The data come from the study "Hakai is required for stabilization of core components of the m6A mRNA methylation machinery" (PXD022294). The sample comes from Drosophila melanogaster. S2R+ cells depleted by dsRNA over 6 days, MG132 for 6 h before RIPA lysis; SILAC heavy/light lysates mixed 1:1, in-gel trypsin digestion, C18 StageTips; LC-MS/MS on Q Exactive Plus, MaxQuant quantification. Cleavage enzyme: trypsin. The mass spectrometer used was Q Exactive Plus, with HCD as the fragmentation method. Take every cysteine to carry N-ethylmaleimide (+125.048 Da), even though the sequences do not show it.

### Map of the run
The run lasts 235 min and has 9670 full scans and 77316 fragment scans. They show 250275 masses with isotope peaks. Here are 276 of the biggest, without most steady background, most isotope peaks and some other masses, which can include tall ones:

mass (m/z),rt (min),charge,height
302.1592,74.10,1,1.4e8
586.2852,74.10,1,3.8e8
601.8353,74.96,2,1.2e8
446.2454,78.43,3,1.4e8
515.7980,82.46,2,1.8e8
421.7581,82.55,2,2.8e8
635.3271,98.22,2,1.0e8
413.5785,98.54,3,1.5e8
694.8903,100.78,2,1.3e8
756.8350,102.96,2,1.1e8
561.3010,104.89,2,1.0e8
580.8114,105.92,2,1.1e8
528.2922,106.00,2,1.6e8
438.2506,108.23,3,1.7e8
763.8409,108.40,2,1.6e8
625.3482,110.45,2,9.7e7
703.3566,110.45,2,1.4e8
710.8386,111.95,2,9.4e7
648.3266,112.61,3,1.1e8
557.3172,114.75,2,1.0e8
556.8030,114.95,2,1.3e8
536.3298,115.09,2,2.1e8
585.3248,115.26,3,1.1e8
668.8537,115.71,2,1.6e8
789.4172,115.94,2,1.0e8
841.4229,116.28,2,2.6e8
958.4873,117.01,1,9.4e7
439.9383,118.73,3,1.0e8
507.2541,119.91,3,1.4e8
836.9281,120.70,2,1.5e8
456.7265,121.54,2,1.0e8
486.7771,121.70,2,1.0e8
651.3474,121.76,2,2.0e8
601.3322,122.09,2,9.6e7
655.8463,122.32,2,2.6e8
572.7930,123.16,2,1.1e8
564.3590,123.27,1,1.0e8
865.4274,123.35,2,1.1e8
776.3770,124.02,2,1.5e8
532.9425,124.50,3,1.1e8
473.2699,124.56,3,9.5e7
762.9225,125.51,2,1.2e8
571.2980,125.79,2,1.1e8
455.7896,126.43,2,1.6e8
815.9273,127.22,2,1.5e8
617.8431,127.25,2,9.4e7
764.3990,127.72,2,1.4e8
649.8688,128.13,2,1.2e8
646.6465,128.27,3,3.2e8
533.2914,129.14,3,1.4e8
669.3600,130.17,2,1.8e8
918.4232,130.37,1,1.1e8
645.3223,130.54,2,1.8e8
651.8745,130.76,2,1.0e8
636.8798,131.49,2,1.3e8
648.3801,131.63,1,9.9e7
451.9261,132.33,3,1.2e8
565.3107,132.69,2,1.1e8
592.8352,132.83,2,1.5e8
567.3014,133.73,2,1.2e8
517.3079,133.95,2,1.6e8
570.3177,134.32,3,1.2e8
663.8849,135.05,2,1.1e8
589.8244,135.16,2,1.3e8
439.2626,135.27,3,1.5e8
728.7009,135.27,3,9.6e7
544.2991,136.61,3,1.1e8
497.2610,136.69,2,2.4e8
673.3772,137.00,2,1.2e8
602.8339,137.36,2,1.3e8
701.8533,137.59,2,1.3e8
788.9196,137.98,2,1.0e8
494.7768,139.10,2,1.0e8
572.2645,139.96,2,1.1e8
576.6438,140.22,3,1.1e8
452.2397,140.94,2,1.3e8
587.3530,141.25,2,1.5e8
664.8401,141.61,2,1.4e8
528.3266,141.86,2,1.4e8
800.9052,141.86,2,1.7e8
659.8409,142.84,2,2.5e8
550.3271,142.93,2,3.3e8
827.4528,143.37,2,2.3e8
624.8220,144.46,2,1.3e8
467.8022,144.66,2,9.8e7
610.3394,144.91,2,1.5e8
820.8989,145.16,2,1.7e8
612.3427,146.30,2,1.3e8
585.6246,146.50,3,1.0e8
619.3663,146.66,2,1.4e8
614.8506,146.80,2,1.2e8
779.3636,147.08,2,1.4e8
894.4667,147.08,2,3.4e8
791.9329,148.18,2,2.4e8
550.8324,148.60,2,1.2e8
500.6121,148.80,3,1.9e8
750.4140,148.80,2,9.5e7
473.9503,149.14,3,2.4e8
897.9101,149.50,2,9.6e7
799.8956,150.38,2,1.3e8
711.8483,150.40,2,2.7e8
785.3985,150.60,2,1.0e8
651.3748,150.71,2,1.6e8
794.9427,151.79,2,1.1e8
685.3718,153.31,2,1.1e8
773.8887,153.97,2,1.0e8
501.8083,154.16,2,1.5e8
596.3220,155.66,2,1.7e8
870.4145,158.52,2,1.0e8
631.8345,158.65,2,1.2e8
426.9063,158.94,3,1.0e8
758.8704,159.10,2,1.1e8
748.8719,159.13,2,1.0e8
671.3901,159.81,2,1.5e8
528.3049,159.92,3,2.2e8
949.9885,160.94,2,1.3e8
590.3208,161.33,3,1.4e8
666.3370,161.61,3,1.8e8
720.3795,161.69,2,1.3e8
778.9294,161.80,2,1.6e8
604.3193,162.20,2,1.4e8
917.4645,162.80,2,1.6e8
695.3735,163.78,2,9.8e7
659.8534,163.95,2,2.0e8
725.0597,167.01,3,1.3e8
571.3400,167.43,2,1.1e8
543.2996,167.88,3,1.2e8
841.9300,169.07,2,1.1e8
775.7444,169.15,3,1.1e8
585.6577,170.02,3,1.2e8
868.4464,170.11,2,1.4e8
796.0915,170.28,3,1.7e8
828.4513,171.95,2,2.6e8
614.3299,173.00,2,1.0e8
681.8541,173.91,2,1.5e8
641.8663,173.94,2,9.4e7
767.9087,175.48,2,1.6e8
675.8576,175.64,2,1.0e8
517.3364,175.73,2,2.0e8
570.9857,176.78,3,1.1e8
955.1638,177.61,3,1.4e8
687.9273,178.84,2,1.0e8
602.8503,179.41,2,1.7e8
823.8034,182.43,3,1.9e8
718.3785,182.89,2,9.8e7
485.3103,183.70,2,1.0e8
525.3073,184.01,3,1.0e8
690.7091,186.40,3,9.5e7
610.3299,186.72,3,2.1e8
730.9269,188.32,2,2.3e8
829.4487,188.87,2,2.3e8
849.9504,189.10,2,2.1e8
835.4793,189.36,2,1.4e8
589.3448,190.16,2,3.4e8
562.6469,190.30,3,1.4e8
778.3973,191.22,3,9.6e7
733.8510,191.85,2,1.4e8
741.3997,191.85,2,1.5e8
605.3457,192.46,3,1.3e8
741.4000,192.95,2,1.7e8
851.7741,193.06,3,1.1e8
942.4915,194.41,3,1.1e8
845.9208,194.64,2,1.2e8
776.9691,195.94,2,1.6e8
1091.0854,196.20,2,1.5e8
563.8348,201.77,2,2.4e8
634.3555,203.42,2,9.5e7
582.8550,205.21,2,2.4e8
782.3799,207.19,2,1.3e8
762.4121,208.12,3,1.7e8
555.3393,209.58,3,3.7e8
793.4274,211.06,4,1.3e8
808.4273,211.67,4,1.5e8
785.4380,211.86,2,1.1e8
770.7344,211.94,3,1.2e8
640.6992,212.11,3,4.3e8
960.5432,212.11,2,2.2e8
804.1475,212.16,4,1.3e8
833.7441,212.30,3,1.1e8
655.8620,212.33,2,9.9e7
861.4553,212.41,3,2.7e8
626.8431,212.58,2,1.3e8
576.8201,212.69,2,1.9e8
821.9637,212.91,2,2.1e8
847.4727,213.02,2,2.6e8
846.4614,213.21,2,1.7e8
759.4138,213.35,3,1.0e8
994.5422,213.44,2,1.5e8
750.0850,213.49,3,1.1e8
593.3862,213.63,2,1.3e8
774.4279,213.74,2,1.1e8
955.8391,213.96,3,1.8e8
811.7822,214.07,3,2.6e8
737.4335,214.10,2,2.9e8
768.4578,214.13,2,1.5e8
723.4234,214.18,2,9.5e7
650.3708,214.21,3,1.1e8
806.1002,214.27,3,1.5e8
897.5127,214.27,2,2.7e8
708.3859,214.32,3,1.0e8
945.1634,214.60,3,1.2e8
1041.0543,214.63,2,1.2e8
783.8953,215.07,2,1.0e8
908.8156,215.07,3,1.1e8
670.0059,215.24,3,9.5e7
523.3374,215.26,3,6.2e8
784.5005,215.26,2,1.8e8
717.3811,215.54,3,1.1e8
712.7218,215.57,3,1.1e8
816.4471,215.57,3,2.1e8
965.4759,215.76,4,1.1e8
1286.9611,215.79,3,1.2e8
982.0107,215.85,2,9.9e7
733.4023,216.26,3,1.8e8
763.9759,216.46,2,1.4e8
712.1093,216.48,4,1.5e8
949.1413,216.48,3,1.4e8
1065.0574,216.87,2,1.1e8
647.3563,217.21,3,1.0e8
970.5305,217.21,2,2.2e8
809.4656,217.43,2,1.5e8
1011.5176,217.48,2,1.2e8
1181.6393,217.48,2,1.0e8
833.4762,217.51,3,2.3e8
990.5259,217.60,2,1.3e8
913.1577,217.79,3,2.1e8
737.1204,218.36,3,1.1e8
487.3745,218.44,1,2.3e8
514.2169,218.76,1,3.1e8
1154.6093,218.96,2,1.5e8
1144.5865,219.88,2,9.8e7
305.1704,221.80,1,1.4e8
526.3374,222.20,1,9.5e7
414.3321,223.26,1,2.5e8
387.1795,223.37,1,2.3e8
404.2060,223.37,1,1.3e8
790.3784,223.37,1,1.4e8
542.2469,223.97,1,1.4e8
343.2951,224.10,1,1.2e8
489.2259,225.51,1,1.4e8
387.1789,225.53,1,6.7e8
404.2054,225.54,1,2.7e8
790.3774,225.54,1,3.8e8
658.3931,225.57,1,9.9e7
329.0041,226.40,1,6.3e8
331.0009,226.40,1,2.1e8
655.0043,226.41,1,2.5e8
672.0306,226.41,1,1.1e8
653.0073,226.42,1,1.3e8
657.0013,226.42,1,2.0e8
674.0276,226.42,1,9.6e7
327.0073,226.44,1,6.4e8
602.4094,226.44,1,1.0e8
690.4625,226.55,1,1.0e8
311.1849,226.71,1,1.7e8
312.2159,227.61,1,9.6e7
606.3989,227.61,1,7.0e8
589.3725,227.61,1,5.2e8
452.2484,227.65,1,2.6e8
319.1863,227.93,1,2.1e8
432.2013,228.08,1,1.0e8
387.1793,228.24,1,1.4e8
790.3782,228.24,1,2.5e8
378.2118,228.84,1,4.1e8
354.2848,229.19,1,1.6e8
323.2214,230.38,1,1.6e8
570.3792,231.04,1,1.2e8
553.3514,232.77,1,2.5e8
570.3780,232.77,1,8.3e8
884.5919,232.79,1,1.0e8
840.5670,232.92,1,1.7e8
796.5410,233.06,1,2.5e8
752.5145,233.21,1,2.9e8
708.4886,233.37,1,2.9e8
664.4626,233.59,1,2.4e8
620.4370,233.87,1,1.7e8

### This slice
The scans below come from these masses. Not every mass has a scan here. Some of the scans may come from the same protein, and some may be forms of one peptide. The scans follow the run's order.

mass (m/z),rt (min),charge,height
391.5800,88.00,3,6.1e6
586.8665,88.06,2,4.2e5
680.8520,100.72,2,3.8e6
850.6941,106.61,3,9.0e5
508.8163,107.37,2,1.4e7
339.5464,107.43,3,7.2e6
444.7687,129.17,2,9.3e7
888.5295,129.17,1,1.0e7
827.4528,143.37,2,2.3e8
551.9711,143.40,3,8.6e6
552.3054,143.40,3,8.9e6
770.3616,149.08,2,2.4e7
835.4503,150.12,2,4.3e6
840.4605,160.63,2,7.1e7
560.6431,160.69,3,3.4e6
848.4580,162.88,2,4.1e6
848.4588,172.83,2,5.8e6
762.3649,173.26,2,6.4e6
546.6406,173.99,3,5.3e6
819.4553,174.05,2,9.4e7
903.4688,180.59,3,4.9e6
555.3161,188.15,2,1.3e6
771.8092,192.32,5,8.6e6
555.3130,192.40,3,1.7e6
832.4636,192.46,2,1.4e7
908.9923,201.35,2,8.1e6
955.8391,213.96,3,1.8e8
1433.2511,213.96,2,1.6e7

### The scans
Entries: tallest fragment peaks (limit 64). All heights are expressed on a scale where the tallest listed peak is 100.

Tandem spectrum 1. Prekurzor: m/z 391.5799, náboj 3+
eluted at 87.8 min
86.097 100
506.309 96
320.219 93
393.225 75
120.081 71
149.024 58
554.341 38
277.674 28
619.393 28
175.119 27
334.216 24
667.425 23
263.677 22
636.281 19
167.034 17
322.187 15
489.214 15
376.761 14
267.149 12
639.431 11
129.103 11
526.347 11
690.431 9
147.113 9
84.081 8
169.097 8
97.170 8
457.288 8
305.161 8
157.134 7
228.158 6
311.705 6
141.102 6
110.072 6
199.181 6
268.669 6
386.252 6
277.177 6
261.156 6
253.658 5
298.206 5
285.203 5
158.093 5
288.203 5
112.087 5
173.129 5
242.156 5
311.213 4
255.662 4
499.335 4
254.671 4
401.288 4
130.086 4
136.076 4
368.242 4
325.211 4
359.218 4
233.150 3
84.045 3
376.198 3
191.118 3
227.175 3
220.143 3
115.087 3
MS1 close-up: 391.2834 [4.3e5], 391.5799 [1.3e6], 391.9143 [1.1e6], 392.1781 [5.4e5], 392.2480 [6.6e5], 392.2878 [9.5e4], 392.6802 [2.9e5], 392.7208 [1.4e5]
Best match: RKTPAILAFR
Probability: 99%
Peak assignments: 175.119 (y1) | 322.187 (y2) | 393.225 (y3) | 506.309 (y4) | 253.658 (y4++) | 619.393 (y5) | 690.431 (y6) | 285.203 (b2) | 386.252 (b3) | 242.156 (b4++) | 554.341 (b5) | 277.674 (b5++) | 667.425 (b6) | 334.216 (b6++) | 158.093 (y1-NH3) | 305.161 (y2-NH3) | 376.198 (y3-NH3) | 368.242 (b3-H2O) | 233.150 (b4-H2O++) | 268.669 (b5-H2O++) | 325.211 (b6-H2O++) | 526.347 (a5) | 639.431 (a6) | 141.102 (PA-CO internal) | 169.097 (PA internal) | 199.181 (IL-CO internal) | 227.175 (IL internal) | 84.081 (imm(K-NH3)) | 86.097 (imm(L/I)) | 112.087 (imm(R-NH3)) | 120.081 (imm(F))

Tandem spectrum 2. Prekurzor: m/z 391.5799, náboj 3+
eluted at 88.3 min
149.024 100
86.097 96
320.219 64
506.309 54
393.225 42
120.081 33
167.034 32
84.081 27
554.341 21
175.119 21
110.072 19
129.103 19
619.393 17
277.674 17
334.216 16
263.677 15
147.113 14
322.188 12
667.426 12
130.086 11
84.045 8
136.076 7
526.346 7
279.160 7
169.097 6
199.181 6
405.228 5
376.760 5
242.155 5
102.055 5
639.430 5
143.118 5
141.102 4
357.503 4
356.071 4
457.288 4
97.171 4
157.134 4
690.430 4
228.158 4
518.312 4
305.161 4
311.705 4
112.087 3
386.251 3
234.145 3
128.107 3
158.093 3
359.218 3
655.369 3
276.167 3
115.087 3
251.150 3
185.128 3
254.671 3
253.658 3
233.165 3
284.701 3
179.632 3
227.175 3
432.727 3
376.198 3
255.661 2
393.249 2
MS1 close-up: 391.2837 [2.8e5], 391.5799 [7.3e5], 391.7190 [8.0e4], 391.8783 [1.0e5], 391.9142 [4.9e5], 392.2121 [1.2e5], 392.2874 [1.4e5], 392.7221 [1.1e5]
Same precursor as scan 1 and at about the same time. Shared peaks include scan 1's b6++, y1, y2, y3, y4, y4++, y5 and y6.
Best match: RKTPAILAFR
Probability: 99%
Peak assignments: 175.119 (y1) | 322.188 (y2) | 393.225 (y3) | 506.309 (y4) | 253.658 (y4++) | 619.393 (y5) | 690.430 (y6) | 386.251 (b3) | 242.155 (b4++) | 554.341 (b5) | 277.674 (b5++) | 667.426 (b6) | 334.216 (b6++) | 158.093 (y1-NH3) | 305.161 (y2-NH3) | 376.198 (y3-NH3) | 526.346 (a5) | 639.430 (a6) | 141.102 (PA-CO internal) | 157.134 (AI-CO internal) | 169.097 (PA internal) | 185.128 (AI internal) | 199.181 (IL-CO internal) | 227.175 (IL internal) | 84.081 (imm(K-NH3)) | 86.097 (imm(L/I)) | 112.087 (imm(R-NH3)) | 120.081 (imm(F))

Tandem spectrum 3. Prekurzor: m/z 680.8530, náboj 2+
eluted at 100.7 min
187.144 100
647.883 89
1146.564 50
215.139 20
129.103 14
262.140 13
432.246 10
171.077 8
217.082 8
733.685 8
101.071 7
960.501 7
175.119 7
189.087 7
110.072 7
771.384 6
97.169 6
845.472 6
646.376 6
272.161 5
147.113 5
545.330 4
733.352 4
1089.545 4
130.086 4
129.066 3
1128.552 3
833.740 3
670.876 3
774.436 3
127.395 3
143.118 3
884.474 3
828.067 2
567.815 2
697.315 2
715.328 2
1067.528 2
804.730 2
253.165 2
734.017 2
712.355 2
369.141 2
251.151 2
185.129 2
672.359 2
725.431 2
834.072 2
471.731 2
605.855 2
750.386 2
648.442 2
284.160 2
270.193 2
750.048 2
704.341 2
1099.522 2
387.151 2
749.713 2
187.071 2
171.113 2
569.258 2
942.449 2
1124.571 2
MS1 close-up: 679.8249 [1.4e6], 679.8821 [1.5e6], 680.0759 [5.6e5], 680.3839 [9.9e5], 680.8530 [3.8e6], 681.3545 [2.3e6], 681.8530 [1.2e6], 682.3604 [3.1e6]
Best match: TIGEDAQTIGIKD
Probability: 99%
Peak assignments: 262.140 (y2) | 432.246 (y4) | 545.330 (y5) | 646.376 (y6) | 774.436 (y7) | 845.472 (y8) | 960.501 (y9) | 1089.545 (y10) | 1146.564 (y11) | 215.139 (b2) | 272.161 (b3) | 715.328 (b7) | 1128.552 (y11-H2O) | 569.258 (b6-H2O) | 697.315 (b7-H2O) | 187.144 (a2) | 143.118 (IG-CO internal) | 171.113 (IG internal) | 187.071 (GE internal) | 101.071 (imm(Q))

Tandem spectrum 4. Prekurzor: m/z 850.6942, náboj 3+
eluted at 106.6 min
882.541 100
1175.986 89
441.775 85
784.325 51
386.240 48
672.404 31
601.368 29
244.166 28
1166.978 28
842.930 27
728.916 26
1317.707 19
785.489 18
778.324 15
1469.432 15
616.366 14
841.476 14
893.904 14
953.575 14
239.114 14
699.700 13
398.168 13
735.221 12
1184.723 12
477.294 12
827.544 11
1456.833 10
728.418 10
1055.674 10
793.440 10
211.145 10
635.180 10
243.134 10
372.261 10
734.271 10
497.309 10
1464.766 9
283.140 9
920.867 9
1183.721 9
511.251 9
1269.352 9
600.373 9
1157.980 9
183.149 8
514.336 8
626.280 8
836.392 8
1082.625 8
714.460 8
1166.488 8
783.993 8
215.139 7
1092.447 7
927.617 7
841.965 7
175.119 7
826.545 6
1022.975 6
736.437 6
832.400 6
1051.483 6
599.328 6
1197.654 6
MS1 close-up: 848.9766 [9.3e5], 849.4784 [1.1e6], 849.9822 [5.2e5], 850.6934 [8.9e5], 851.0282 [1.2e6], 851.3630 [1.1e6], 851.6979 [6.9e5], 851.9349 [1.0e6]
Best match: none found

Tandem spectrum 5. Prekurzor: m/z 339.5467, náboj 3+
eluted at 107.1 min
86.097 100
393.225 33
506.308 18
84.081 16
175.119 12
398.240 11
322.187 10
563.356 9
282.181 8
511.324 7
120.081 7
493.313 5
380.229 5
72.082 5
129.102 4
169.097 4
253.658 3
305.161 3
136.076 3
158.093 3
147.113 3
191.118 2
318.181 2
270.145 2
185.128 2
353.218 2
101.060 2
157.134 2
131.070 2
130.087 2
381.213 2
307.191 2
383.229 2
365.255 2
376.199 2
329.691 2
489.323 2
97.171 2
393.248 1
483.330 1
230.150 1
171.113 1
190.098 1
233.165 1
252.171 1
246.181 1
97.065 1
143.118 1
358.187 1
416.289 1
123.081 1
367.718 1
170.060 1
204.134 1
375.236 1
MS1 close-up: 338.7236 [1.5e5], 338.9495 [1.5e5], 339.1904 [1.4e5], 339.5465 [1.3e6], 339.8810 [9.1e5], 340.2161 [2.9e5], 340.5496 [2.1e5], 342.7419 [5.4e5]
Compared with scan 1, this peptide measures about 156.10 Da lighter. The peaks in common include scan 1's y1, y2, y3, y4 and y4++. Shifted by that mass: that scan's b3 to 230.150 (b2 here), b5 to 398.240 (b4 here), b6 to 511.324 (b5 here).
Best match: KTPAILAFR
Probability: 99%
Peak assignments: 175.119 (y1) | 322.187 (y2) | 393.225 (y3) | 506.308 (y4) | 253.658 (y4++) | 230.150 (b2) | 398.240 (b4) | 511.324 (b5) | 158.093 (y1-NH3) | 305.161 (y2-NH3) | 376.199 (y3-NH3) | 380.229 (b4-H2O) | 381.213 (b4-NH3) | 493.313 (b5-H2O) | 483.330 (a5) | 157.134 (AI-CO internal) | 169.097 (PA internal) | 185.128 (AI internal) | 270.145 (TPA internal) | 282.181 (PAI internal) | 383.229 (TPAI internal) | 84.081 (imm(K-NH3)) | 86.097 (imm(L/I)) | 120.081 (imm(F))

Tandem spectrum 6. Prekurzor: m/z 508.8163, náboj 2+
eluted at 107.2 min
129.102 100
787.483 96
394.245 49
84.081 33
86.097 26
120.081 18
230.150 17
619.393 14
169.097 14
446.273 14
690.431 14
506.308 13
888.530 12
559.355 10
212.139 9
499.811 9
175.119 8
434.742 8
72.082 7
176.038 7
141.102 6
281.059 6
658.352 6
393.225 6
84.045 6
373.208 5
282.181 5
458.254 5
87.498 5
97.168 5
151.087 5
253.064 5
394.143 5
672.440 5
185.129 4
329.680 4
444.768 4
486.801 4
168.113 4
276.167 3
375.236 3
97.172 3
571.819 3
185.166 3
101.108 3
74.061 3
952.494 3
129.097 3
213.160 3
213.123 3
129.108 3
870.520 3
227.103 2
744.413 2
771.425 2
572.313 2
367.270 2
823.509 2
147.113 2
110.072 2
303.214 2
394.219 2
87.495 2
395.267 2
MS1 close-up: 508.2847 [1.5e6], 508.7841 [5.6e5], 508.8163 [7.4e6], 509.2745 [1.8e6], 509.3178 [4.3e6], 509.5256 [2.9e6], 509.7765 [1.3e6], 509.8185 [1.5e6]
The same neutral mass as scan 5, at another charge and at about the same time. Recurring here: scan 5's b2, y1, y3 and y4.
Best match: KTPAILAFR
Probability: 99%
Peak assignments: 175.119 (y1) | 393.225 (y3) | 506.308 (y4) | 619.393 (y5) | 690.431 (y6) | 787.483 (y7) | 394.245 (y7++) | 888.530 (y8) | 444.768 (y8++) | 230.150 (b2) | 870.520 (y8-H2O) | 212.139 (b2-H2O) | 213.123 (b2-NH3) | 101.108 (a1) | 499.811 (precursor-H2O++) | 141.102 (PA-CO internal) | 169.097 (PA internal) | 185.129 (AI internal) | 282.181 (PAI internal) | 395.267 (PAIL internal) | 74.061 (imm(T)) | 84.081 (imm(K-NH3)) | 86.097 (imm(L/I)) | 120.081 (imm(F))

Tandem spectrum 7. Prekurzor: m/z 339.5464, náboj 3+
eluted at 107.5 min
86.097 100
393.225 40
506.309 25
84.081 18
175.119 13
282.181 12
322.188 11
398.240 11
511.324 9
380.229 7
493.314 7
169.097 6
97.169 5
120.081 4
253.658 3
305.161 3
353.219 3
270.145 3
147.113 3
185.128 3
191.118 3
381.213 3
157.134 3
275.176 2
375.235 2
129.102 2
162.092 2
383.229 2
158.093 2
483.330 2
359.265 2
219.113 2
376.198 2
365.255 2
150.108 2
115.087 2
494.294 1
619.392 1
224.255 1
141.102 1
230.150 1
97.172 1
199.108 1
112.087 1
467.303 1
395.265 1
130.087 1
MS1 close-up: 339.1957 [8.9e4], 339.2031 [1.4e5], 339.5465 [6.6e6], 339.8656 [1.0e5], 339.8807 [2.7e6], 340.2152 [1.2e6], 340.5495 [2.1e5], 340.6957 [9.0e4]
The same neutral mass as scan 6, in a different charge state and at about the same time. Recurring here: that scan's b2, y1, y3, y4 and y5.
Best match: KTPAILAFR
Probability: 99%
Peak assignments: 175.119 (y1) | 322.188 (y2) | 393.225 (y3) | 506.309 (y4) | 253.658 (y4++) | 619.392 (y5) | 230.150 (b2) | 398.240 (b4) | 511.324 (b5) | 158.093 (y1-NH3) | 305.161 (y2-NH3) | 376.198 (y3-NH3) | 380.229 (b4-H2O) | 381.213 (b4-NH3) | 493.314 (b5-H2O) | 494.294 (b5-NH3) | 483.330 (a5) | 141.102 (PA-CO internal) | 157.134 (AI-CO internal) | 169.097 (PA internal) | 185.128 (AI internal) | 191.118 (AF-CO internal) | 199.108 (TP internal) | 219.113 (AF internal) | 270.145 (TPA internal) | 282.181 (PAI internal) | 383.229 (TPAI internal) | 395.265 (PAIL internal) | 84.081 (imm(K-NH3)) | 86.097 (imm(L/I)) | 112.087 (imm(R-NH3)) | 120.081 (imm(F))

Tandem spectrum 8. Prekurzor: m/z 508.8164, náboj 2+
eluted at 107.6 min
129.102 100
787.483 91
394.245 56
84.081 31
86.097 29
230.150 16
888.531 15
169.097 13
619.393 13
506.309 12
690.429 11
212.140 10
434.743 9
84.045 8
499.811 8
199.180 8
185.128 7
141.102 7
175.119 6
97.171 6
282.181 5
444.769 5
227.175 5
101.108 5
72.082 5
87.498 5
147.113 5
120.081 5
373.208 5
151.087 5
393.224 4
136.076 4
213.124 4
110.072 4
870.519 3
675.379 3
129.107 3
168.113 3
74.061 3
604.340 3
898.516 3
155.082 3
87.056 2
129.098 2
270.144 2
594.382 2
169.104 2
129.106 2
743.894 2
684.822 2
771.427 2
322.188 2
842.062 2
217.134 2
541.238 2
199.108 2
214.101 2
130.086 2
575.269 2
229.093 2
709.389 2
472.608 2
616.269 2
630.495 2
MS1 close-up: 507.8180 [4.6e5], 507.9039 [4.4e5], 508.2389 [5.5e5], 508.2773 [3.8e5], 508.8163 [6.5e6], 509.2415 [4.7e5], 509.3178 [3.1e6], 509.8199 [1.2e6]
The same neutral mass as scan 5, in a different charge state. The peaks in common include scan 5's b2, y1, y2, y3 and y4.
Best match: KTPAILAFR
Probability: 99%
Peak assignments: 175.119 (y1) | 322.188 (y2) | 393.224 (y3) | 506.309 (y4) | 619.393 (y5) | 690.429 (y6) | 787.483 (y7) | 394.245 (y7++) | 888.531 (y8) | 444.769 (y8++) | 230.150 (b2) | 870.519 (y8-H2O) | 212.140 (b2-H2O) | 213.124 (b2-NH3) | 101.108 (a1) | 499.811 (precursor-H2O++) | 141.102 (PA-CO internal) | 169.097 (PA internal) | 185.128 (AI internal) | 199.108 (TP internal) | 199.180 (IL-CO internal) | 227.175 (IL internal) | 270.144 (TPA internal) | 282.181 (PAI internal) | 74.061 (imm(T)) | 84.081 (imm(K-NH3)) | 86.097 (imm(L/I)) | 120.081 (imm(F))

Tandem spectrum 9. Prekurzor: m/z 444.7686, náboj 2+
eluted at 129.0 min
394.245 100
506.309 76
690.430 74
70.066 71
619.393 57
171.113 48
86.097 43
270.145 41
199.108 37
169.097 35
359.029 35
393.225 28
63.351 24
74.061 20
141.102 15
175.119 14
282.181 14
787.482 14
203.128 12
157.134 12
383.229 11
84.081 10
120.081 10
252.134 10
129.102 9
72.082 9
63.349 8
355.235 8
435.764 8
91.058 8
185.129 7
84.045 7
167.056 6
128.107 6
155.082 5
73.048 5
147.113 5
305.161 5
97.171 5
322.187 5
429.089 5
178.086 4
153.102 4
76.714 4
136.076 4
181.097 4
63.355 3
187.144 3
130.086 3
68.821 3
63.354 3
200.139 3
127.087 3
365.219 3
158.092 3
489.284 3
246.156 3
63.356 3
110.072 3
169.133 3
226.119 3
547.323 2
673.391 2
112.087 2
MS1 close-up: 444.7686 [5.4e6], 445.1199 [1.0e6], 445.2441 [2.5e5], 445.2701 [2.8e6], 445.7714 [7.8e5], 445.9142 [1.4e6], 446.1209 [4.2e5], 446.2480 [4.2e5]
Against scan 7, this peptide measures about 128.09 Da lighter. Shared peaks include scan 7's y1, y2, y3, y4 and y5. Moved by the same mass: that scan's b4 to 270.145 (b3 here), b5 to 383.229 (b4 here).
Best match: TPAILAFR
Probability: 99%
Peak assignments: 175.119 (y1) | 322.187 (y2) | 393.225 (y3) | 506.309 (y4) | 619.393 (y5) | 690.430 (y6) | 787.482 (y7) | 394.245 (y7++) | 199.108 (b2) | 270.145 (b3) | 383.229 (b4) | 158.092 (y1-NH3) | 305.161 (y2-NH3) | 489.284 (y4-NH3) | 181.097 (b2-H2O) | 252.134 (b3-H2O) | 365.219 (b4-H2O) | 74.061 (a1) | 171.113 (a2) | 355.235 (a4) | 435.764 (precursor-H2O++) | 141.102 (PA-CO internal) | 157.134 (AI-CO internal) | 169.097 (PA internal) | 185.129 (AI internal) | 282.181 (PAI internal) | 70.066 (imm(P)) | 86.097 (imm(L/I)) | 112.087 (imm(R-NH3)) | 120.081 (imm(F))

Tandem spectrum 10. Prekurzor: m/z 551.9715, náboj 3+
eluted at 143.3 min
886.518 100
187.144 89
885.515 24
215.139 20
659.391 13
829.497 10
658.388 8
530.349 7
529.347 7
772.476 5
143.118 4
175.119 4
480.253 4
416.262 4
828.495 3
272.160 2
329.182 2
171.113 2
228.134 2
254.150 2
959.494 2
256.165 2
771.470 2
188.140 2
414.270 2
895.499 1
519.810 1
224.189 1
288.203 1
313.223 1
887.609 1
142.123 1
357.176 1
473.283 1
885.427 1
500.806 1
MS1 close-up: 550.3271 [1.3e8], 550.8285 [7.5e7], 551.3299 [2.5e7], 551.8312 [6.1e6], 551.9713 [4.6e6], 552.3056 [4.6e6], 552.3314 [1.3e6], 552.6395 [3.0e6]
Best match: VGVVSPGVPM(+15.99)EIALNR
Probability: 90%
Peak assignments: 175.119 (y1) | 473.283 (y4) | 959.494 (y8) | 480.253 (y8++) | 256.165 (b3) | 895.499 (y8-CH4SO)

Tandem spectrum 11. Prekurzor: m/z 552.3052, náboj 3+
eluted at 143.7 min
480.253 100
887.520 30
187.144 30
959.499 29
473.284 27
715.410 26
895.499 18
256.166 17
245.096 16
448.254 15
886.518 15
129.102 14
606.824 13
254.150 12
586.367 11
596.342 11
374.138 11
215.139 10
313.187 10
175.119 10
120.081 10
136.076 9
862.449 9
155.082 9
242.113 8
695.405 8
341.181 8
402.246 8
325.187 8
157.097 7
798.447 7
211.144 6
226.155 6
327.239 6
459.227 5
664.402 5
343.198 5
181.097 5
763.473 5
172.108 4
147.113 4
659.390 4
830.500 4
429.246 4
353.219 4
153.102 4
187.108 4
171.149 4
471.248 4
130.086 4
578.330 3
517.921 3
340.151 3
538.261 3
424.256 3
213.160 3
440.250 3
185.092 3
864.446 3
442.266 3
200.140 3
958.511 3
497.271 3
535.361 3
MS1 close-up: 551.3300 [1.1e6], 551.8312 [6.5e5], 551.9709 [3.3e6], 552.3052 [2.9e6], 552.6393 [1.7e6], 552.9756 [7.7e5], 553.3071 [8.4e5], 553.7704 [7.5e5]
Best match: VGVVSPGVPM(+15.99)EIALNR isolated at M+1
Probability: 98%
Peak assignments: 175.119 (y1) | 402.246 (y3) | 473.284 (y4) | 586.367 (y5) | 715.410 (y6) | 862.449 (y7) | 959.499 (y8) | 480.253 (y8++) | 606.824 (y11++) | 157.097 (b2) | 256.166 (b3) | 442.266 (b5) | 596.342 (b7) | 695.405 (b8) | 798.447 (y7-CH4SO) | 895.499 (y8-CH4SO) | 448.254 (y8-CH4SO++) | 471.248 (y8-H2O++) | 424.256 (b5-H2O) | 578.330 (b7-H2O) | 129.102 (a2) | 155.082 (PG internal) | 185.092 (SP internal) | 187.108 (VS internal) | 242.113 (SPG internal) | 245.096 (PM(+15.99) internal) | 254.150 (PGV internal) | 341.181 (VSPG internal) | 343.198 (GVVS internal) | 374.138 (PM(+15.99)E internal)

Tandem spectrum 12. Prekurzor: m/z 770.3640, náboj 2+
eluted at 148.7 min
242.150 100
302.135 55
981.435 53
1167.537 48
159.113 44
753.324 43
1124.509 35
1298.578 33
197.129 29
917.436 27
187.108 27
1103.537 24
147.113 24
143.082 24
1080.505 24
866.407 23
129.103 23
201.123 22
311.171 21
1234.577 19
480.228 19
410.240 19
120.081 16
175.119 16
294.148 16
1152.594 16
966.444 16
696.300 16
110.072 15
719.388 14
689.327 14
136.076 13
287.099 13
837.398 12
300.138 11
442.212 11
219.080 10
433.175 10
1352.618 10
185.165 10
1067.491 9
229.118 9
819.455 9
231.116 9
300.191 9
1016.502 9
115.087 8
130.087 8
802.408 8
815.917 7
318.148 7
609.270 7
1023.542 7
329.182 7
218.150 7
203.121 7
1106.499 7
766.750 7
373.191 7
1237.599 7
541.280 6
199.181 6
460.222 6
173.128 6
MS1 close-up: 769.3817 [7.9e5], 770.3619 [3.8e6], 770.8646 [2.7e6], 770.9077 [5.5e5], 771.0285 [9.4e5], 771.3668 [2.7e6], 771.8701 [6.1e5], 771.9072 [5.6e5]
Best match: AAVMSVDLGSEWM(+15.99)K
Probability: 98%
Peak assignments: 147.113 (y1) | 294.148 (y2) | 480.228 (y3) | 609.270 (y4) | 696.300 (y5) | 753.324 (y6) | 866.407 (y7) | 981.435 (y8) | 1080.505 (y9) | 1167.537 (y10) | 1298.578 (y11) | 143.082 (b2) | 242.150 (b3) | 373.191 (b4) | 460.222 (b5) | 129.103 (y1-H2O) | 130.087 (y1-NH3) | 689.327 (y6-CH4SO) | 802.408 (y7-CH4SO) | 917.436 (y8-CH4SO) | 1016.502 (y9-CH4SO) | 1103.537 (y10-CH4SO) | 1234.577 (y11-CH4SO) | 442.212 (b5-H2O) | 541.280 (b6-H2O) | 115.087 (a2) | 159.113 (SV-CO internal) | 187.108 (SV internal) | 201.123 (DL-CO internal) | 203.121 (VM-CO internal) | 219.080 (MS internal) | 229.118 (DL internal) | 231.116 (VM internal) | 300.138 (VMS-H2O internal) | 302.135 (SVD internal) | 318.148 (VMS internal) | 433.175 (MSVD internal)

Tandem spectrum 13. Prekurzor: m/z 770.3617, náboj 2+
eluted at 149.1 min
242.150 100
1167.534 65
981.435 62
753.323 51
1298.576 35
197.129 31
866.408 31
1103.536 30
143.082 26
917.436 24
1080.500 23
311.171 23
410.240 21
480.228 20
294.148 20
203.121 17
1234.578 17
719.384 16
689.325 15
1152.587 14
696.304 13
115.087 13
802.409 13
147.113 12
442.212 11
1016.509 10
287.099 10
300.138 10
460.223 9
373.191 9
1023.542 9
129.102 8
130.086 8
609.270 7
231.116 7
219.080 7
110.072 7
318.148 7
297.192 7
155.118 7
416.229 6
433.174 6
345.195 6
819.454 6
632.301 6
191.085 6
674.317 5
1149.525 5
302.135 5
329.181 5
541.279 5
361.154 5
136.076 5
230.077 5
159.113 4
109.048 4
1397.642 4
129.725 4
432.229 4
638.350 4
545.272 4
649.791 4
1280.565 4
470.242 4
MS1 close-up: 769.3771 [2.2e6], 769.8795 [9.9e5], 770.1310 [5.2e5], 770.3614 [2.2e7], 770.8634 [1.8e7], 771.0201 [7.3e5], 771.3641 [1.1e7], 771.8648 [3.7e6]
Same precursor as scan 12 and at about the same time. Recurring here: that scan's y4, y5, y6, y7, y8, y9, y10 and y11.
Best match: AAVMSVDLGSEWM(+15.99)K
Probability: 98%
Peak assignments: 147.113 (y1) | 294.148 (y2) | 480.228 (y3) | 609.270 (y4) | 696.304 (y5) | 753.323 (y6) | 866.408 (y7) | 981.435 (y8) | 1080.500 (y9) | 1167.534 (y10) | 1298.576 (y11) | 649.791 (y11++) | 1397.642 (y12) | 143.082 (b2) | 242.150 (b3) | 373.191 (b4) | 460.223 (b5) | 674.317 (b7) | 129.102 (y1-H2O) | 130.086 (y1-NH3) | 416.229 (y3-CH4SO) | 545.272 (y4-CH4SO) | 632.301 (y5-CH4SO) | 689.325 (y6-CH4SO) | 802.409 (y7-CH4SO) | 917.436 (y8-CH4SO) | 1016.509 (y9-CH4SO) | 1103.536 (y10-CH4SO) | 1149.525 (y10-H2O) | 1234.578 (y11-CH4SO) | 1280.565 (y11-H2O) | 442.212 (b5-H2O) | 541.279 (b6-H2O) | 115.087 (a2) | 345.195 (a4) | 432.229 (a5) | 191.085 (MS-CO internal) | 203.121 (VM-CO internal) | 219.080 (MS internal) | 231.116 (VM internal) | 300.138 (VMS-H2O internal) | 302.135 (SVD internal) | 318.148 (VMS internal) | 433.174 (MSVD internal)

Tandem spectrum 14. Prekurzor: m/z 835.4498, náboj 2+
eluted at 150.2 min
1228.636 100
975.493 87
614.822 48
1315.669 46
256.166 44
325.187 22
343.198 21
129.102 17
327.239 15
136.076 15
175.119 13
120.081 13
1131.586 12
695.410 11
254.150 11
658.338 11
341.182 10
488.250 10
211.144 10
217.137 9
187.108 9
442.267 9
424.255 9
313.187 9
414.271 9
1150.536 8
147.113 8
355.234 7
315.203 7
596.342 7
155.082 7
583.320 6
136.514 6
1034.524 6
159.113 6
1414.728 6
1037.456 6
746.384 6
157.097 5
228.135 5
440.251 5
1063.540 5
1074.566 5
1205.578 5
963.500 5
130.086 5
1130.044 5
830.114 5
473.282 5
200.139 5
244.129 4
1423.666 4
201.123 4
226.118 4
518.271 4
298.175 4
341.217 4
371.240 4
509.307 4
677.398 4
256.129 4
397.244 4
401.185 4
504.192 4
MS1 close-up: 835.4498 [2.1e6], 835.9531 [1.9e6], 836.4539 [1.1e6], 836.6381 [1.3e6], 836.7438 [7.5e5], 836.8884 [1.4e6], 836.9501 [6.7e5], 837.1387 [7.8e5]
Relative to scan 10, the neutral mass is about 15.99 Da heavier. Recurring here: that scan's b3, y1 and y4. Shifted by that mass, divided by the ion's charge: that scan's y8 to 975.493, y8++ to 488.250.
Best match: VGVVSPGVPM(+31.99)EIALNR
Probability: 90%
Peak assignments: 175.119 (y1) | 473.282 (y4) | 975.493 (y8) | 488.250 (y8++) | 1074.566 (y9) | 1131.586 (y10) | 1228.636 (y11) | 614.822 (y11++) | 1315.669 (y12) | 658.338 (y12++) | 1414.728 (y13) | 157.097 (b2) | 256.166 (b3) | 355.234 (b4) | 442.267 (b5) | 596.342 (b7) | 695.410 (b8) | 424.255 (b5-H2O) | 677.398 (b8-H2O) | 129.102 (a2) | 327.239 (a4) | 414.271 (a5) | 155.082 (PG internal) | 159.113 (VS-CO internal) | 187.108 (VS internal) | 200.139 (LN-CO internal) | 228.135 (LN internal) | 254.150 (PGV internal) | 341.182 (VSPG internal) | 343.198 (GVVS internal)

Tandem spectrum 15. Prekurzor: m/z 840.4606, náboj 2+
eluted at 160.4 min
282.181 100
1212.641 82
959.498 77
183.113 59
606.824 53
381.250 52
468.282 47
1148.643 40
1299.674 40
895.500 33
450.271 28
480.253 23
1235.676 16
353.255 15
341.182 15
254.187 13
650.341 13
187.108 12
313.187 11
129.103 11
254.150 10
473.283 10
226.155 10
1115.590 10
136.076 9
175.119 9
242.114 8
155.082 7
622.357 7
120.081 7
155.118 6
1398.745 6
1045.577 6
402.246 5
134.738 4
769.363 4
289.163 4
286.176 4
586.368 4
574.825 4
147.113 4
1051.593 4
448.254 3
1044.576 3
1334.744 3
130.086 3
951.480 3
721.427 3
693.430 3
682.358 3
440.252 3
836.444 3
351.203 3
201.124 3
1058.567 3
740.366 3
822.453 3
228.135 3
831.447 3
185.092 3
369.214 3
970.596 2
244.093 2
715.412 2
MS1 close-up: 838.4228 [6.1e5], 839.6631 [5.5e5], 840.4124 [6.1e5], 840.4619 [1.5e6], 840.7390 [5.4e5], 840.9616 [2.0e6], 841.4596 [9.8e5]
Relative to scan 10, the neutral mass is about 26.01 Da heavier. The peaks in common include scan 10's y1, y4, y8 and y8++. Shifted by that mass: that scan's b3 to 282.181.
Best match: (+26.02)-VGVVSPGVPM(+15.99)EIALNR
Probability: 90%
Peak assignments: 175.119 (y1) | 289.163 (y2) | 402.246 (y3) | 473.283 (y4) | 586.368 (y5) | 715.412 (y6) | 959.498 (y8) | 480.253 (y8++) | 1058.567 (y9) | 1115.590 (y10) | 1212.641 (y11) | 606.824 (y11++) | 1299.674 (y12) | 650.341 (y12++) | 1398.745 (y13) | 183.113 (b2) | 282.181 (b3) | 381.250 (b4) | 468.282 (b5) | 622.357 (b7) | 721.427 (b8) | 895.500 (y8-CH4SO) | 448.254 (y8-CH4SO++) | 1051.593 (y10-CH4SO) | 1148.643 (y11-CH4SO) | 574.825 (y11-CH4SO++) | 1235.676 (y12-CH4SO) | 1334.744 (y13-CH4SO) | 450.271 (b5-H2O) | 155.118 (a2) | 254.187 (a3) | 353.255 (a4) | 693.430 (a8) | 155.082 (PG internal) | 185.092 (SP internal) | 187.108 (VS internal) | 228.135 (LN internal) | 242.114 (SPG internal) | 254.150 (PGV internal) | 286.176 (VVS internal) | 341.182 (VSPG internal) | 351.203 (PGVP internal)

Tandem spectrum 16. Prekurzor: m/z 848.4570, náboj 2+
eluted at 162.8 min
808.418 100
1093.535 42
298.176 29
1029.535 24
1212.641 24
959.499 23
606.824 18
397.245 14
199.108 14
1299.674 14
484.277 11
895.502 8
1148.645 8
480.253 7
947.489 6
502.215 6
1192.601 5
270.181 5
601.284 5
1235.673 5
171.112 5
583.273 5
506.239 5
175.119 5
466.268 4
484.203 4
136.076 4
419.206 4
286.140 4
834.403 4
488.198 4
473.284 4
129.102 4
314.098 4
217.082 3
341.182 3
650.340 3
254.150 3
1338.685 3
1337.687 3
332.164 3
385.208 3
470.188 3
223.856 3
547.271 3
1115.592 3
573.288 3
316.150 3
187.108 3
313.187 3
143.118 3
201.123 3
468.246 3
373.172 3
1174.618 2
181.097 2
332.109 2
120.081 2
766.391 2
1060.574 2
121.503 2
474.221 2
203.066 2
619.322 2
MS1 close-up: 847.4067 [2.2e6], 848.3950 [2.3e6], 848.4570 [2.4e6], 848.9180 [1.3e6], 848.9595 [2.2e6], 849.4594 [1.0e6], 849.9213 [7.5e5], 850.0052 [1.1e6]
Compared with scan 10, the neutral mass is about 42.01 Da heavier. Recurring here: that scan's y1, y4, y8 and y8++. Moved by the same mass: scan 10's b3 to 298.176.
Best match: (+42.01)-VGVVSPGVPM(+15.99)EIALNR
Probability: 85%
Peak assignments: 175.119 (y1) | 473.284 (y4) | 959.499 (y8) | 480.253 (y8++) | 1115.592 (y10) | 1212.641 (y11) | 606.824 (y11++) | 1299.674 (y12) | 650.340 (y12++) | 199.108 (b2) | 298.176 (b3) | 397.245 (b4) | 484.277 (b5) | 895.502 (y8-CH4SO) | 1148.645 (y11-CH4SO) | 1235.673 (y12-CH4SO) | 181.097 (b2-H2O) | 466.268 (b5-H2O) | 171.112 (a2) | 270.181 (a3) | 254.150 (PGV internal) | 341.182 (VSPG internal)

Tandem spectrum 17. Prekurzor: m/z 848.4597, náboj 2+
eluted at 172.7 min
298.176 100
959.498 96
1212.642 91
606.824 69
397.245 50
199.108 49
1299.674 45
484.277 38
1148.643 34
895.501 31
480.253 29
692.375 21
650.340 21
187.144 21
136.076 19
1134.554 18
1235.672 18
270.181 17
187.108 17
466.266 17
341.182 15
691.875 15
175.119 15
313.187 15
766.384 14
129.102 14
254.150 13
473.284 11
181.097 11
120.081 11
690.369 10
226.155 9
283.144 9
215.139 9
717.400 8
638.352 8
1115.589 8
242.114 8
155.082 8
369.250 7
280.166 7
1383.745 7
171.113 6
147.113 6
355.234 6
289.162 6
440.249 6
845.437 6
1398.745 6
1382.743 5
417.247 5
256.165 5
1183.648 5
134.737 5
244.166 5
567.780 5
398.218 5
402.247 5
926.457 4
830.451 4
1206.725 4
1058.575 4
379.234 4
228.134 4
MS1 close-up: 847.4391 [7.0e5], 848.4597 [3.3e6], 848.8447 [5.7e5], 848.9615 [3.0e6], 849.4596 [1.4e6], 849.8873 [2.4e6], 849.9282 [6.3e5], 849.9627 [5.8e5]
The same precursor as scan 16, but 10 min later. The peaks in common include scan 16's y4, y8, y8++, y10, y11, y11++, y12 and y12++.
Best match: (+42.01)-VGVVSPGVPM(+15.99)EIALNR
Probability: 85%
Peak assignments: 175.119 (y1) | 289.162 (y2) | 402.247 (y3) | 473.284 (y4) | 959.498 (y8) | 480.253 (y8++) | 1058.575 (y9) | 1115.589 (y10) | 1212.642 (y11) | 606.824 (y11++) | 1299.674 (y12) | 650.340 (y12++) | 1398.745 (y13) | 199.108 (b2) | 298.176 (b3) | 397.245 (b4) | 484.277 (b5) | 638.352 (b7) | 895.501 (y8-CH4SO) | 1148.643 (y11-CH4SO) | 1235.672 (y12-CH4SO) | 181.097 (b2-H2O) | 280.166 (b3-H2O) | 379.234 (b4-H2O) | 466.266 (b5-H2O) | 171.113 (a2) | 270.181 (a3) | 369.250 (a4) | 155.082 (PG internal) | 187.108 (VS internal) | 228.134 (LN internal) | 242.114 (SPG internal) | 254.150 (PGV internal) | 256.165 (GVV internal) | 341.182 (VSPG internal)

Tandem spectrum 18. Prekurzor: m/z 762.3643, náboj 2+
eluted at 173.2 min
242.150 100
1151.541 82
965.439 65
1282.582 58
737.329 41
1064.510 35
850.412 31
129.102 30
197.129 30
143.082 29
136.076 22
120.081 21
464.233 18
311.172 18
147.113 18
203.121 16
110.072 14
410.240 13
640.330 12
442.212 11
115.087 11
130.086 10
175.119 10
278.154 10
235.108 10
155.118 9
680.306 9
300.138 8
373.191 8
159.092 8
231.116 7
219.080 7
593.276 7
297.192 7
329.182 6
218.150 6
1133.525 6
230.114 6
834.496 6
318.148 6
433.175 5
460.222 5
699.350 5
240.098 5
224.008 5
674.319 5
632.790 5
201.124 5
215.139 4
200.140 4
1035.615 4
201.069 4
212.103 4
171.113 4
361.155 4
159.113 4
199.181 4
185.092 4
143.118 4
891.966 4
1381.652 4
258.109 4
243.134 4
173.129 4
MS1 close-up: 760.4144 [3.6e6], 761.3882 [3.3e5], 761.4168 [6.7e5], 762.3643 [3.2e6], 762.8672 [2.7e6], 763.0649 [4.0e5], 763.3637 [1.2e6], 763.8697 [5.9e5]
Relative to scan 13, the neutral mass is about 15.99 Da lighter. The peaks in common include scan 13's b2, b3, b4, b5, b7 and y1. Shifted by that mass: that scan's y2 to 278.154, y3 to 464.233, y4 to 593.276, y5 to 680.306, y6 to 737.329.
Best match: AAVMSVDLGSEWMK
Probability: 99%
Peak assignments: 147.113 (y1) | 278.154 (y2) | 464.233 (y3) | 593.276 (y4) | 680.306 (y5) | 737.329 (y6) | 850.412 (y7) | 965.439 (y8) | 1064.510 (y9) | 1151.541 (y10) | 1282.582 (y11) | 1381.652 (y12) | 143.082 (b2) | 242.150 (b3) | 373.191 (b4) | 460.222 (b5) | 674.319 (b7) | 129.102 (y1-H2O) | 130.086 (y1-NH3) | 1133.525 (y10-H2O) | 632.790 (y11-H2O++) | 442.212 (b5-H2O) | 115.087 (a2) | 143.118 (AV-CO internal) | 171.113 (AV internal) | 201.069 (MS-H2O internal) | 203.121 (VM-CO internal) | 219.080 (MS internal) | 231.116 (VM internal) | 300.138 (VMS-H2O internal) | 318.148 (VMS internal) | 433.175 (MSVD internal) | 159.092 (imm(W))

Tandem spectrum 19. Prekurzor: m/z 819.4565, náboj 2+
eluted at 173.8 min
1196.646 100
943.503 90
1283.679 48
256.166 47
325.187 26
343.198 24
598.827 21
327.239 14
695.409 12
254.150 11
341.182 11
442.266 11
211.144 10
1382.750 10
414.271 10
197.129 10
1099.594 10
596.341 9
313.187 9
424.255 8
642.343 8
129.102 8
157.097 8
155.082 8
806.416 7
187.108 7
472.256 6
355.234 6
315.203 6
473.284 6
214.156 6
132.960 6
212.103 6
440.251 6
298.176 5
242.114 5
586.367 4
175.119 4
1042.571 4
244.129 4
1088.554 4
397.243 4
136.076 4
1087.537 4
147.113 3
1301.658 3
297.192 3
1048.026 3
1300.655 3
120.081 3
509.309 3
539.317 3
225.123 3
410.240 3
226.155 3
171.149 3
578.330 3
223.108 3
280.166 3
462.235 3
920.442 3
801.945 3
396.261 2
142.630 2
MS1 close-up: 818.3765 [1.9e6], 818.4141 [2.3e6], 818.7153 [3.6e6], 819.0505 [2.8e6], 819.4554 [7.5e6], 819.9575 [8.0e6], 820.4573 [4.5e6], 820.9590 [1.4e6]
Against scan 10, this peptide measures about 15.99 Da lighter. Shared peaks include scan 10's b3, y1 and y4. Shifted by that mass, divided by the ion's charge: that scan's y8 to 943.503, y8++ to 472.256.
Best match: VGVVSPGVPMEIALNR
Probability: 99%
Peak assignments: 175.119 (y1) | 473.284 (y4) | 586.367 (y5) | 943.503 (y8) | 472.256 (y8++) | 1042.571 (y9) | 1099.594 (y10) | 1196.646 (y11) | 598.827 (y11++) | 1283.679 (y12) | 642.343 (y12++) | 1382.750 (y13) | 157.097 (b2) | 256.166 (b3) | 355.234 (b4) | 442.266 (b5) | 539.317 (b6) | 596.341 (b7) | 695.409 (b8) | 424.255 (b5-H2O) | 578.330 (b7-H2O) | 129.102 (a2) | 327.239 (a4) | 414.271 (a5) | 155.082 (PG internal) | 187.108 (VS internal) | 197.129 (VP internal) | 242.114 (SPG internal) | 254.150 (PGV internal) | 341.182 (VSPG internal) | 343.198 (GVVS internal)

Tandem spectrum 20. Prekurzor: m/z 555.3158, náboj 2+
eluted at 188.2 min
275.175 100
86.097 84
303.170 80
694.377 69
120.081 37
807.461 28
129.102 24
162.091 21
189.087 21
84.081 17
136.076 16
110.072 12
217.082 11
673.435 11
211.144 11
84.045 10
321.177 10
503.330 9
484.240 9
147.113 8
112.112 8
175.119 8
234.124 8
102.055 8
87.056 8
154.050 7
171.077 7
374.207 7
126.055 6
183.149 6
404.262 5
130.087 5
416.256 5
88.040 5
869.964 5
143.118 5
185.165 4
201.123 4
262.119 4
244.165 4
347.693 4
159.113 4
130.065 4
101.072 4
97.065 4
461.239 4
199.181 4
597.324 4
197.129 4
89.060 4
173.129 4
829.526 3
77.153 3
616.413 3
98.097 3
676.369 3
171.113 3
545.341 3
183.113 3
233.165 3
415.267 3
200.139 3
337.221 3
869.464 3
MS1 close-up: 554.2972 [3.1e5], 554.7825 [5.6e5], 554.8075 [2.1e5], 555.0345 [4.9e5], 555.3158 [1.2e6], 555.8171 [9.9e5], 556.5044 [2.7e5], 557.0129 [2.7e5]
Best match: unidentified
Several fragments fit a peptide of similar m/z: SENFDEYMKELGVGLVTRK, charge 4, m/z 554.53; its peaks: 147.113 (y1) | 217.082 (b2) | 404.262 (y3) | 503.330 (y4) | 616.413 (y5) | 673.435 (y6) | 829.526 (y8)

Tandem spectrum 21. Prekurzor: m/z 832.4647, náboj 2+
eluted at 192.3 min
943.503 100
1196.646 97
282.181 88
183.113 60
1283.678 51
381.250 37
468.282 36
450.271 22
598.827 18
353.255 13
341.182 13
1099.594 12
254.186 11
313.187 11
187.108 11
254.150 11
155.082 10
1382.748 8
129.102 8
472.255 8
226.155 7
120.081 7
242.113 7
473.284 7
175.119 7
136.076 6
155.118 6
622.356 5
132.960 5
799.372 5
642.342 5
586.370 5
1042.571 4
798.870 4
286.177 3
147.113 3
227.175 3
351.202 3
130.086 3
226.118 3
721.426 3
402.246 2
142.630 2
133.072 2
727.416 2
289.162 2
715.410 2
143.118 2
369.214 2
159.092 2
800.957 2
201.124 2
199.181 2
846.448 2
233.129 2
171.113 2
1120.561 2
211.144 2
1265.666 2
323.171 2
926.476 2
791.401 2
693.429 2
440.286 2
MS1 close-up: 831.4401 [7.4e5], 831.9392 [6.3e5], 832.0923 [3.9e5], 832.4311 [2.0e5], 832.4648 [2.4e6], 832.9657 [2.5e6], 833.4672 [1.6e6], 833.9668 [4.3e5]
Relative to scan 15, the neutral mass is about 15.99 Da lighter. Shared peaks include that scan's b7, b8, y1, y2, y3, y4, y5 and y6. Moved by the same mass, divided by the ion's charge: that scan's y8 to 943.503, y8++ to 472.255, y9 to 1042.571, y10 to 1099.594, y11 to 1196.646.
Best match: (+26.02)-VGVVSPGVPMEIALNR
Probability: 90%
Peak assignments: 175.119 (y1) | 289.162 (y2) | 402.246 (y3) | 473.284 (y4) | 586.370 (y5) | 715.410 (y6) | 846.448 (y7) | 943.503 (y8) | 472.255 (y8++) | 1042.571 (y9) | 1099.594 (y10) | 1196.646 (y11) | 598.827 (y11++) | 1283.678 (y12) | 642.342 (y12++) | 1382.748 (y13) | 183.113 (b2) | 282.181 (b3) | 381.250 (b4) | 468.282 (b5) | 622.356 (b7) | 721.426 (b8) | 926.476 (y8-NH3) | 1265.666 (y12-H2O) | 450.271 (b5-H2O) | 155.118 (a2) | 254.186 (a3) | 353.255 (a4) | 440.286 (a5) | 693.429 (a8) | 155.082 (PG internal) | 187.108 (VS internal) | 242.113 (SPG internal) | 254.150 (PGV internal) | 286.177 (VVS internal) | 341.182 (VSPG internal) | 351.202 (PGVP internal)

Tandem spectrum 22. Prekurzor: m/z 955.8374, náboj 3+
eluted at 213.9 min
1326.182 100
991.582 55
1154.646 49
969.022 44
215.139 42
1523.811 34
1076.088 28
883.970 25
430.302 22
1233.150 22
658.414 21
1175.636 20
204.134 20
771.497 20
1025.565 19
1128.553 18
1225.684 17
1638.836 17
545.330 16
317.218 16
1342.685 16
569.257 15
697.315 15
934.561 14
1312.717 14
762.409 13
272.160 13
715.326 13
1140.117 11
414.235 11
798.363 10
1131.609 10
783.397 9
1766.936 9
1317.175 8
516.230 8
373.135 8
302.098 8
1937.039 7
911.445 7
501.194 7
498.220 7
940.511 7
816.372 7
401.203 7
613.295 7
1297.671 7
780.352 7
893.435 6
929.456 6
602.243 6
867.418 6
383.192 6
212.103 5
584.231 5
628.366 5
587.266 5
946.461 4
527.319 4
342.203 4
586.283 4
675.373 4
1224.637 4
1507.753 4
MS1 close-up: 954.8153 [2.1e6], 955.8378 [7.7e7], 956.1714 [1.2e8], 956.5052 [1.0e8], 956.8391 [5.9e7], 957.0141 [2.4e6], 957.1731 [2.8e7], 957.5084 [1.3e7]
Compared with scan 3, this peptide measures about 1504.80 Da heavier. The peaks in common include scan 3's b2, b3 and b7. Shifted by that mass: that scan's y2 to 1766.936 (y16 here), y4 to 1937.039 (y18 here).
Best match: TIGEDAQTIGIKDPNSAYGYLLDLLGK
Probability: 99%
Peak assignments: 204.134 (y2) | 317.218 (y3) | 430.302 (y4) | 545.330 (y5) | 658.414 (y6) | 771.497 (y7) | 934.561 (y8) | 991.582 (y9) | 1154.646 (y10) | 1225.684 (y11) | 1312.717 (y12) | 1523.811 (y14) | 762.409 (y14++) | 1638.836 (y15) | 1766.936 (y16) | 883.970 (y16++) | 940.511 (y17++) | 1937.039 (y18) | 969.022 (y18++) | 1025.565 (y19++) | 1076.088 (y20++) | 1140.117 (y21++) | 1175.636 (y22++) | 1233.150 (y23++) | 1297.671 (y24++) | 1326.182 (y25++) | 215.139 (b2) | 272.160 (b3) | 401.203 (b4) | 516.230 (b5) | 587.266 (b6) | 715.326 (b7) | 816.372 (b8) | 929.456 (b9) | 1342.685 (b13) | 527.319 (y5-H2O) | 1131.609 (y21-NH3++) | 1224.637 (y23-NH3++) | 1317.175 (y25-H2O++) | 383.192 (b4-H2O) | 498.220 (b5-H2O) | 569.257 (b6-H2O) | 697.315 (b7-H2O) | 798.363 (b8-H2O) | 911.445 (b9-H2O) | 212.103 (PN internal) | 302.098 (GED internal) | 342.203 (LLD internal) | 373.135 (GEDA internal) | 414.235 (AQTI internal)

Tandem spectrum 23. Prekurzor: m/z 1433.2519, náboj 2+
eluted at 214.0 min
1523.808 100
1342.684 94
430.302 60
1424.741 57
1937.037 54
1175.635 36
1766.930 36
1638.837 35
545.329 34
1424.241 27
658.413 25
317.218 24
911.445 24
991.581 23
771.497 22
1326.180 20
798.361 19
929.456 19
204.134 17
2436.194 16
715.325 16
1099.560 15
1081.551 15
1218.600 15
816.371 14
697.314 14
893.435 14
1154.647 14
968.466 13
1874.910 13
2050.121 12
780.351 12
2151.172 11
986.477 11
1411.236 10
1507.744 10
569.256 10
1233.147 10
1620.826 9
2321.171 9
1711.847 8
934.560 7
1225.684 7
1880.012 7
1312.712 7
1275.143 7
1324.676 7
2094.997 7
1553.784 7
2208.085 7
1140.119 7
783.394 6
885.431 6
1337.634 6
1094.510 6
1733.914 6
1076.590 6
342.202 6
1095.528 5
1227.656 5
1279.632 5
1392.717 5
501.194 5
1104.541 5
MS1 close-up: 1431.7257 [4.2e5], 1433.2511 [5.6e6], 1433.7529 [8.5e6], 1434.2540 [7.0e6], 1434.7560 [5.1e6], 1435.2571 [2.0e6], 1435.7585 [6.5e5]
The same neutral mass as scan 22, in a different charge state and at about the same time. Shared peaks include that scan's y14, y15, y16, y18, y21++, y22++, y23++ and y25++.
Best match: TIGEDAQTIGIKDPNSAYGYLLDLLGK
Probability: 99%
Peak assignments: 204.134 (y2) | 317.218 (y3) | 430.302 (y4) | 545.329 (y5) | 658.413 (y6) | 771.497 (y7) | 934.560 (y8) | 991.581 (y9) | 1154.647 (y10) | 1225.684 (y11) | 1312.712 (y12) | 1523.808 (y14) | 1638.837 (y15) | 1766.930 (y16) | 1880.012 (y17) | 1937.037 (y18) | 2050.121 (y19) | 2151.172 (y20) | 1140.119 (y21++) | 1175.635 (y22++) | 1233.147 (y23++) | 1326.180 (y25++) | 715.325 (b7) | 816.371 (b8) | 929.456 (b9) | 986.477 (b10) | 1099.560 (b11) | 1227.656 (b12) | 1342.684 (b13) | 1553.784 (b15) | 1711.847 (b17) | 1874.910 (b18) | 2094.997 (b20) | 2208.085 (b21) | 1104.541 (b21++) | 2321.171 (b22) | 2436.194 (b23) | 1218.600 (b23++) | 1275.143 (b24++) | 1620.826 (y15-H2O) | 569.256 (b6-H2O) | 697.314 (b7-H2O) | 798.361 (b8-H2O) | 911.445 (b9-H2O) | 968.466 (b10-H2O) | 1081.551 (b11-H2O) | 1324.676 (b13-H2O) | 1095.528 (b21-H2O++) | 1424.241 (precursor-H2O++) | 1424.741 (precursor-NH3++) | 342.202 (LLD internal)

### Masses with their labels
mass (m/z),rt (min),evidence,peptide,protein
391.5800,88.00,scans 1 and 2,RKTPAILAFR,Grp170
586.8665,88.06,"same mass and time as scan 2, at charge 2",RKTPAILAFR,Grp170
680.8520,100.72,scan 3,TIGEDAQTIGIKD,Grp170
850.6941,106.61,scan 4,unlabelled,-
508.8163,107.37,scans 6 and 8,KTPAILAFR,Grp170
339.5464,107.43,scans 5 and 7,KTPAILAFR,Grp170
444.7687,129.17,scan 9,TPAILAFR,Grp170
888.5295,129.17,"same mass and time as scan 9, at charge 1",TPAILAFR,Grp170
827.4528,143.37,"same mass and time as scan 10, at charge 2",VGVVSPGVPM(+15.99)EIALNR,Grp170
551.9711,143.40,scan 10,VGVVSPGVPM(+15.99)EIALNR,Grp170
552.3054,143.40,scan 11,VGVVSPGVPM(+15.99)EIALNR isolated at M+1,Grp170
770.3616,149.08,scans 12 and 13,AAVMSVDLGSEWM(+15.99)K,Grp170
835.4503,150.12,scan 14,VGVVSPGVPM(+31.99)EIALNR,Grp170
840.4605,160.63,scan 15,(+26.02)-VGVVSPGVPM(+15.99)EIALNR,Grp170
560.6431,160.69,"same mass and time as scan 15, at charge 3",(+26.02)-VGVVSPGVPM(+15.99)EIALNR,Grp170
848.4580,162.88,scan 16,(+42.01)-VGVVSPGVPM(+15.99)EIALNR,Grp170
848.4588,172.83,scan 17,(+42.01)-VGVVSPGVPM(+15.99)EIALNR,Grp170
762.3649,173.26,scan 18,AAVMSVDLGSEWMK,Grp170
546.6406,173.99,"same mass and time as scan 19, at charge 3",VGVVSPGVPMEIALNR,Grp170
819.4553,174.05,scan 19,VGVVSPGVPMEIALNR,Grp170
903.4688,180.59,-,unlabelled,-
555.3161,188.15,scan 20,unlabelled,-
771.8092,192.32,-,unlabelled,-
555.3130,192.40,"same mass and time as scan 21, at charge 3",(+26.02)-VGVVSPGVPMEIALNR,Grp170
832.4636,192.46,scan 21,(+26.02)-VGVVSPGVPMEIALNR,Grp170
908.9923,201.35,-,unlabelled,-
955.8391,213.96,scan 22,TIGEDAQTIGIKDPNSAYGYLLDLLGK,Grp170
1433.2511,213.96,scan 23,TIGEDAQTIGIKDPNSAYGYLLDLLGK,Grp170

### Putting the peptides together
- Scans 1, 2, 3, 5, 6, 7, 8, 9, 10, 11, 12, 13, 14, 15, 16, 17, 18, 19, 21, 22 and 23: 7 peptides of Hypoxia up-regulated protein 1 (Grp170, O46067). These scans cover residues 20-49, 53-62 and 67-93 of its 923 residues.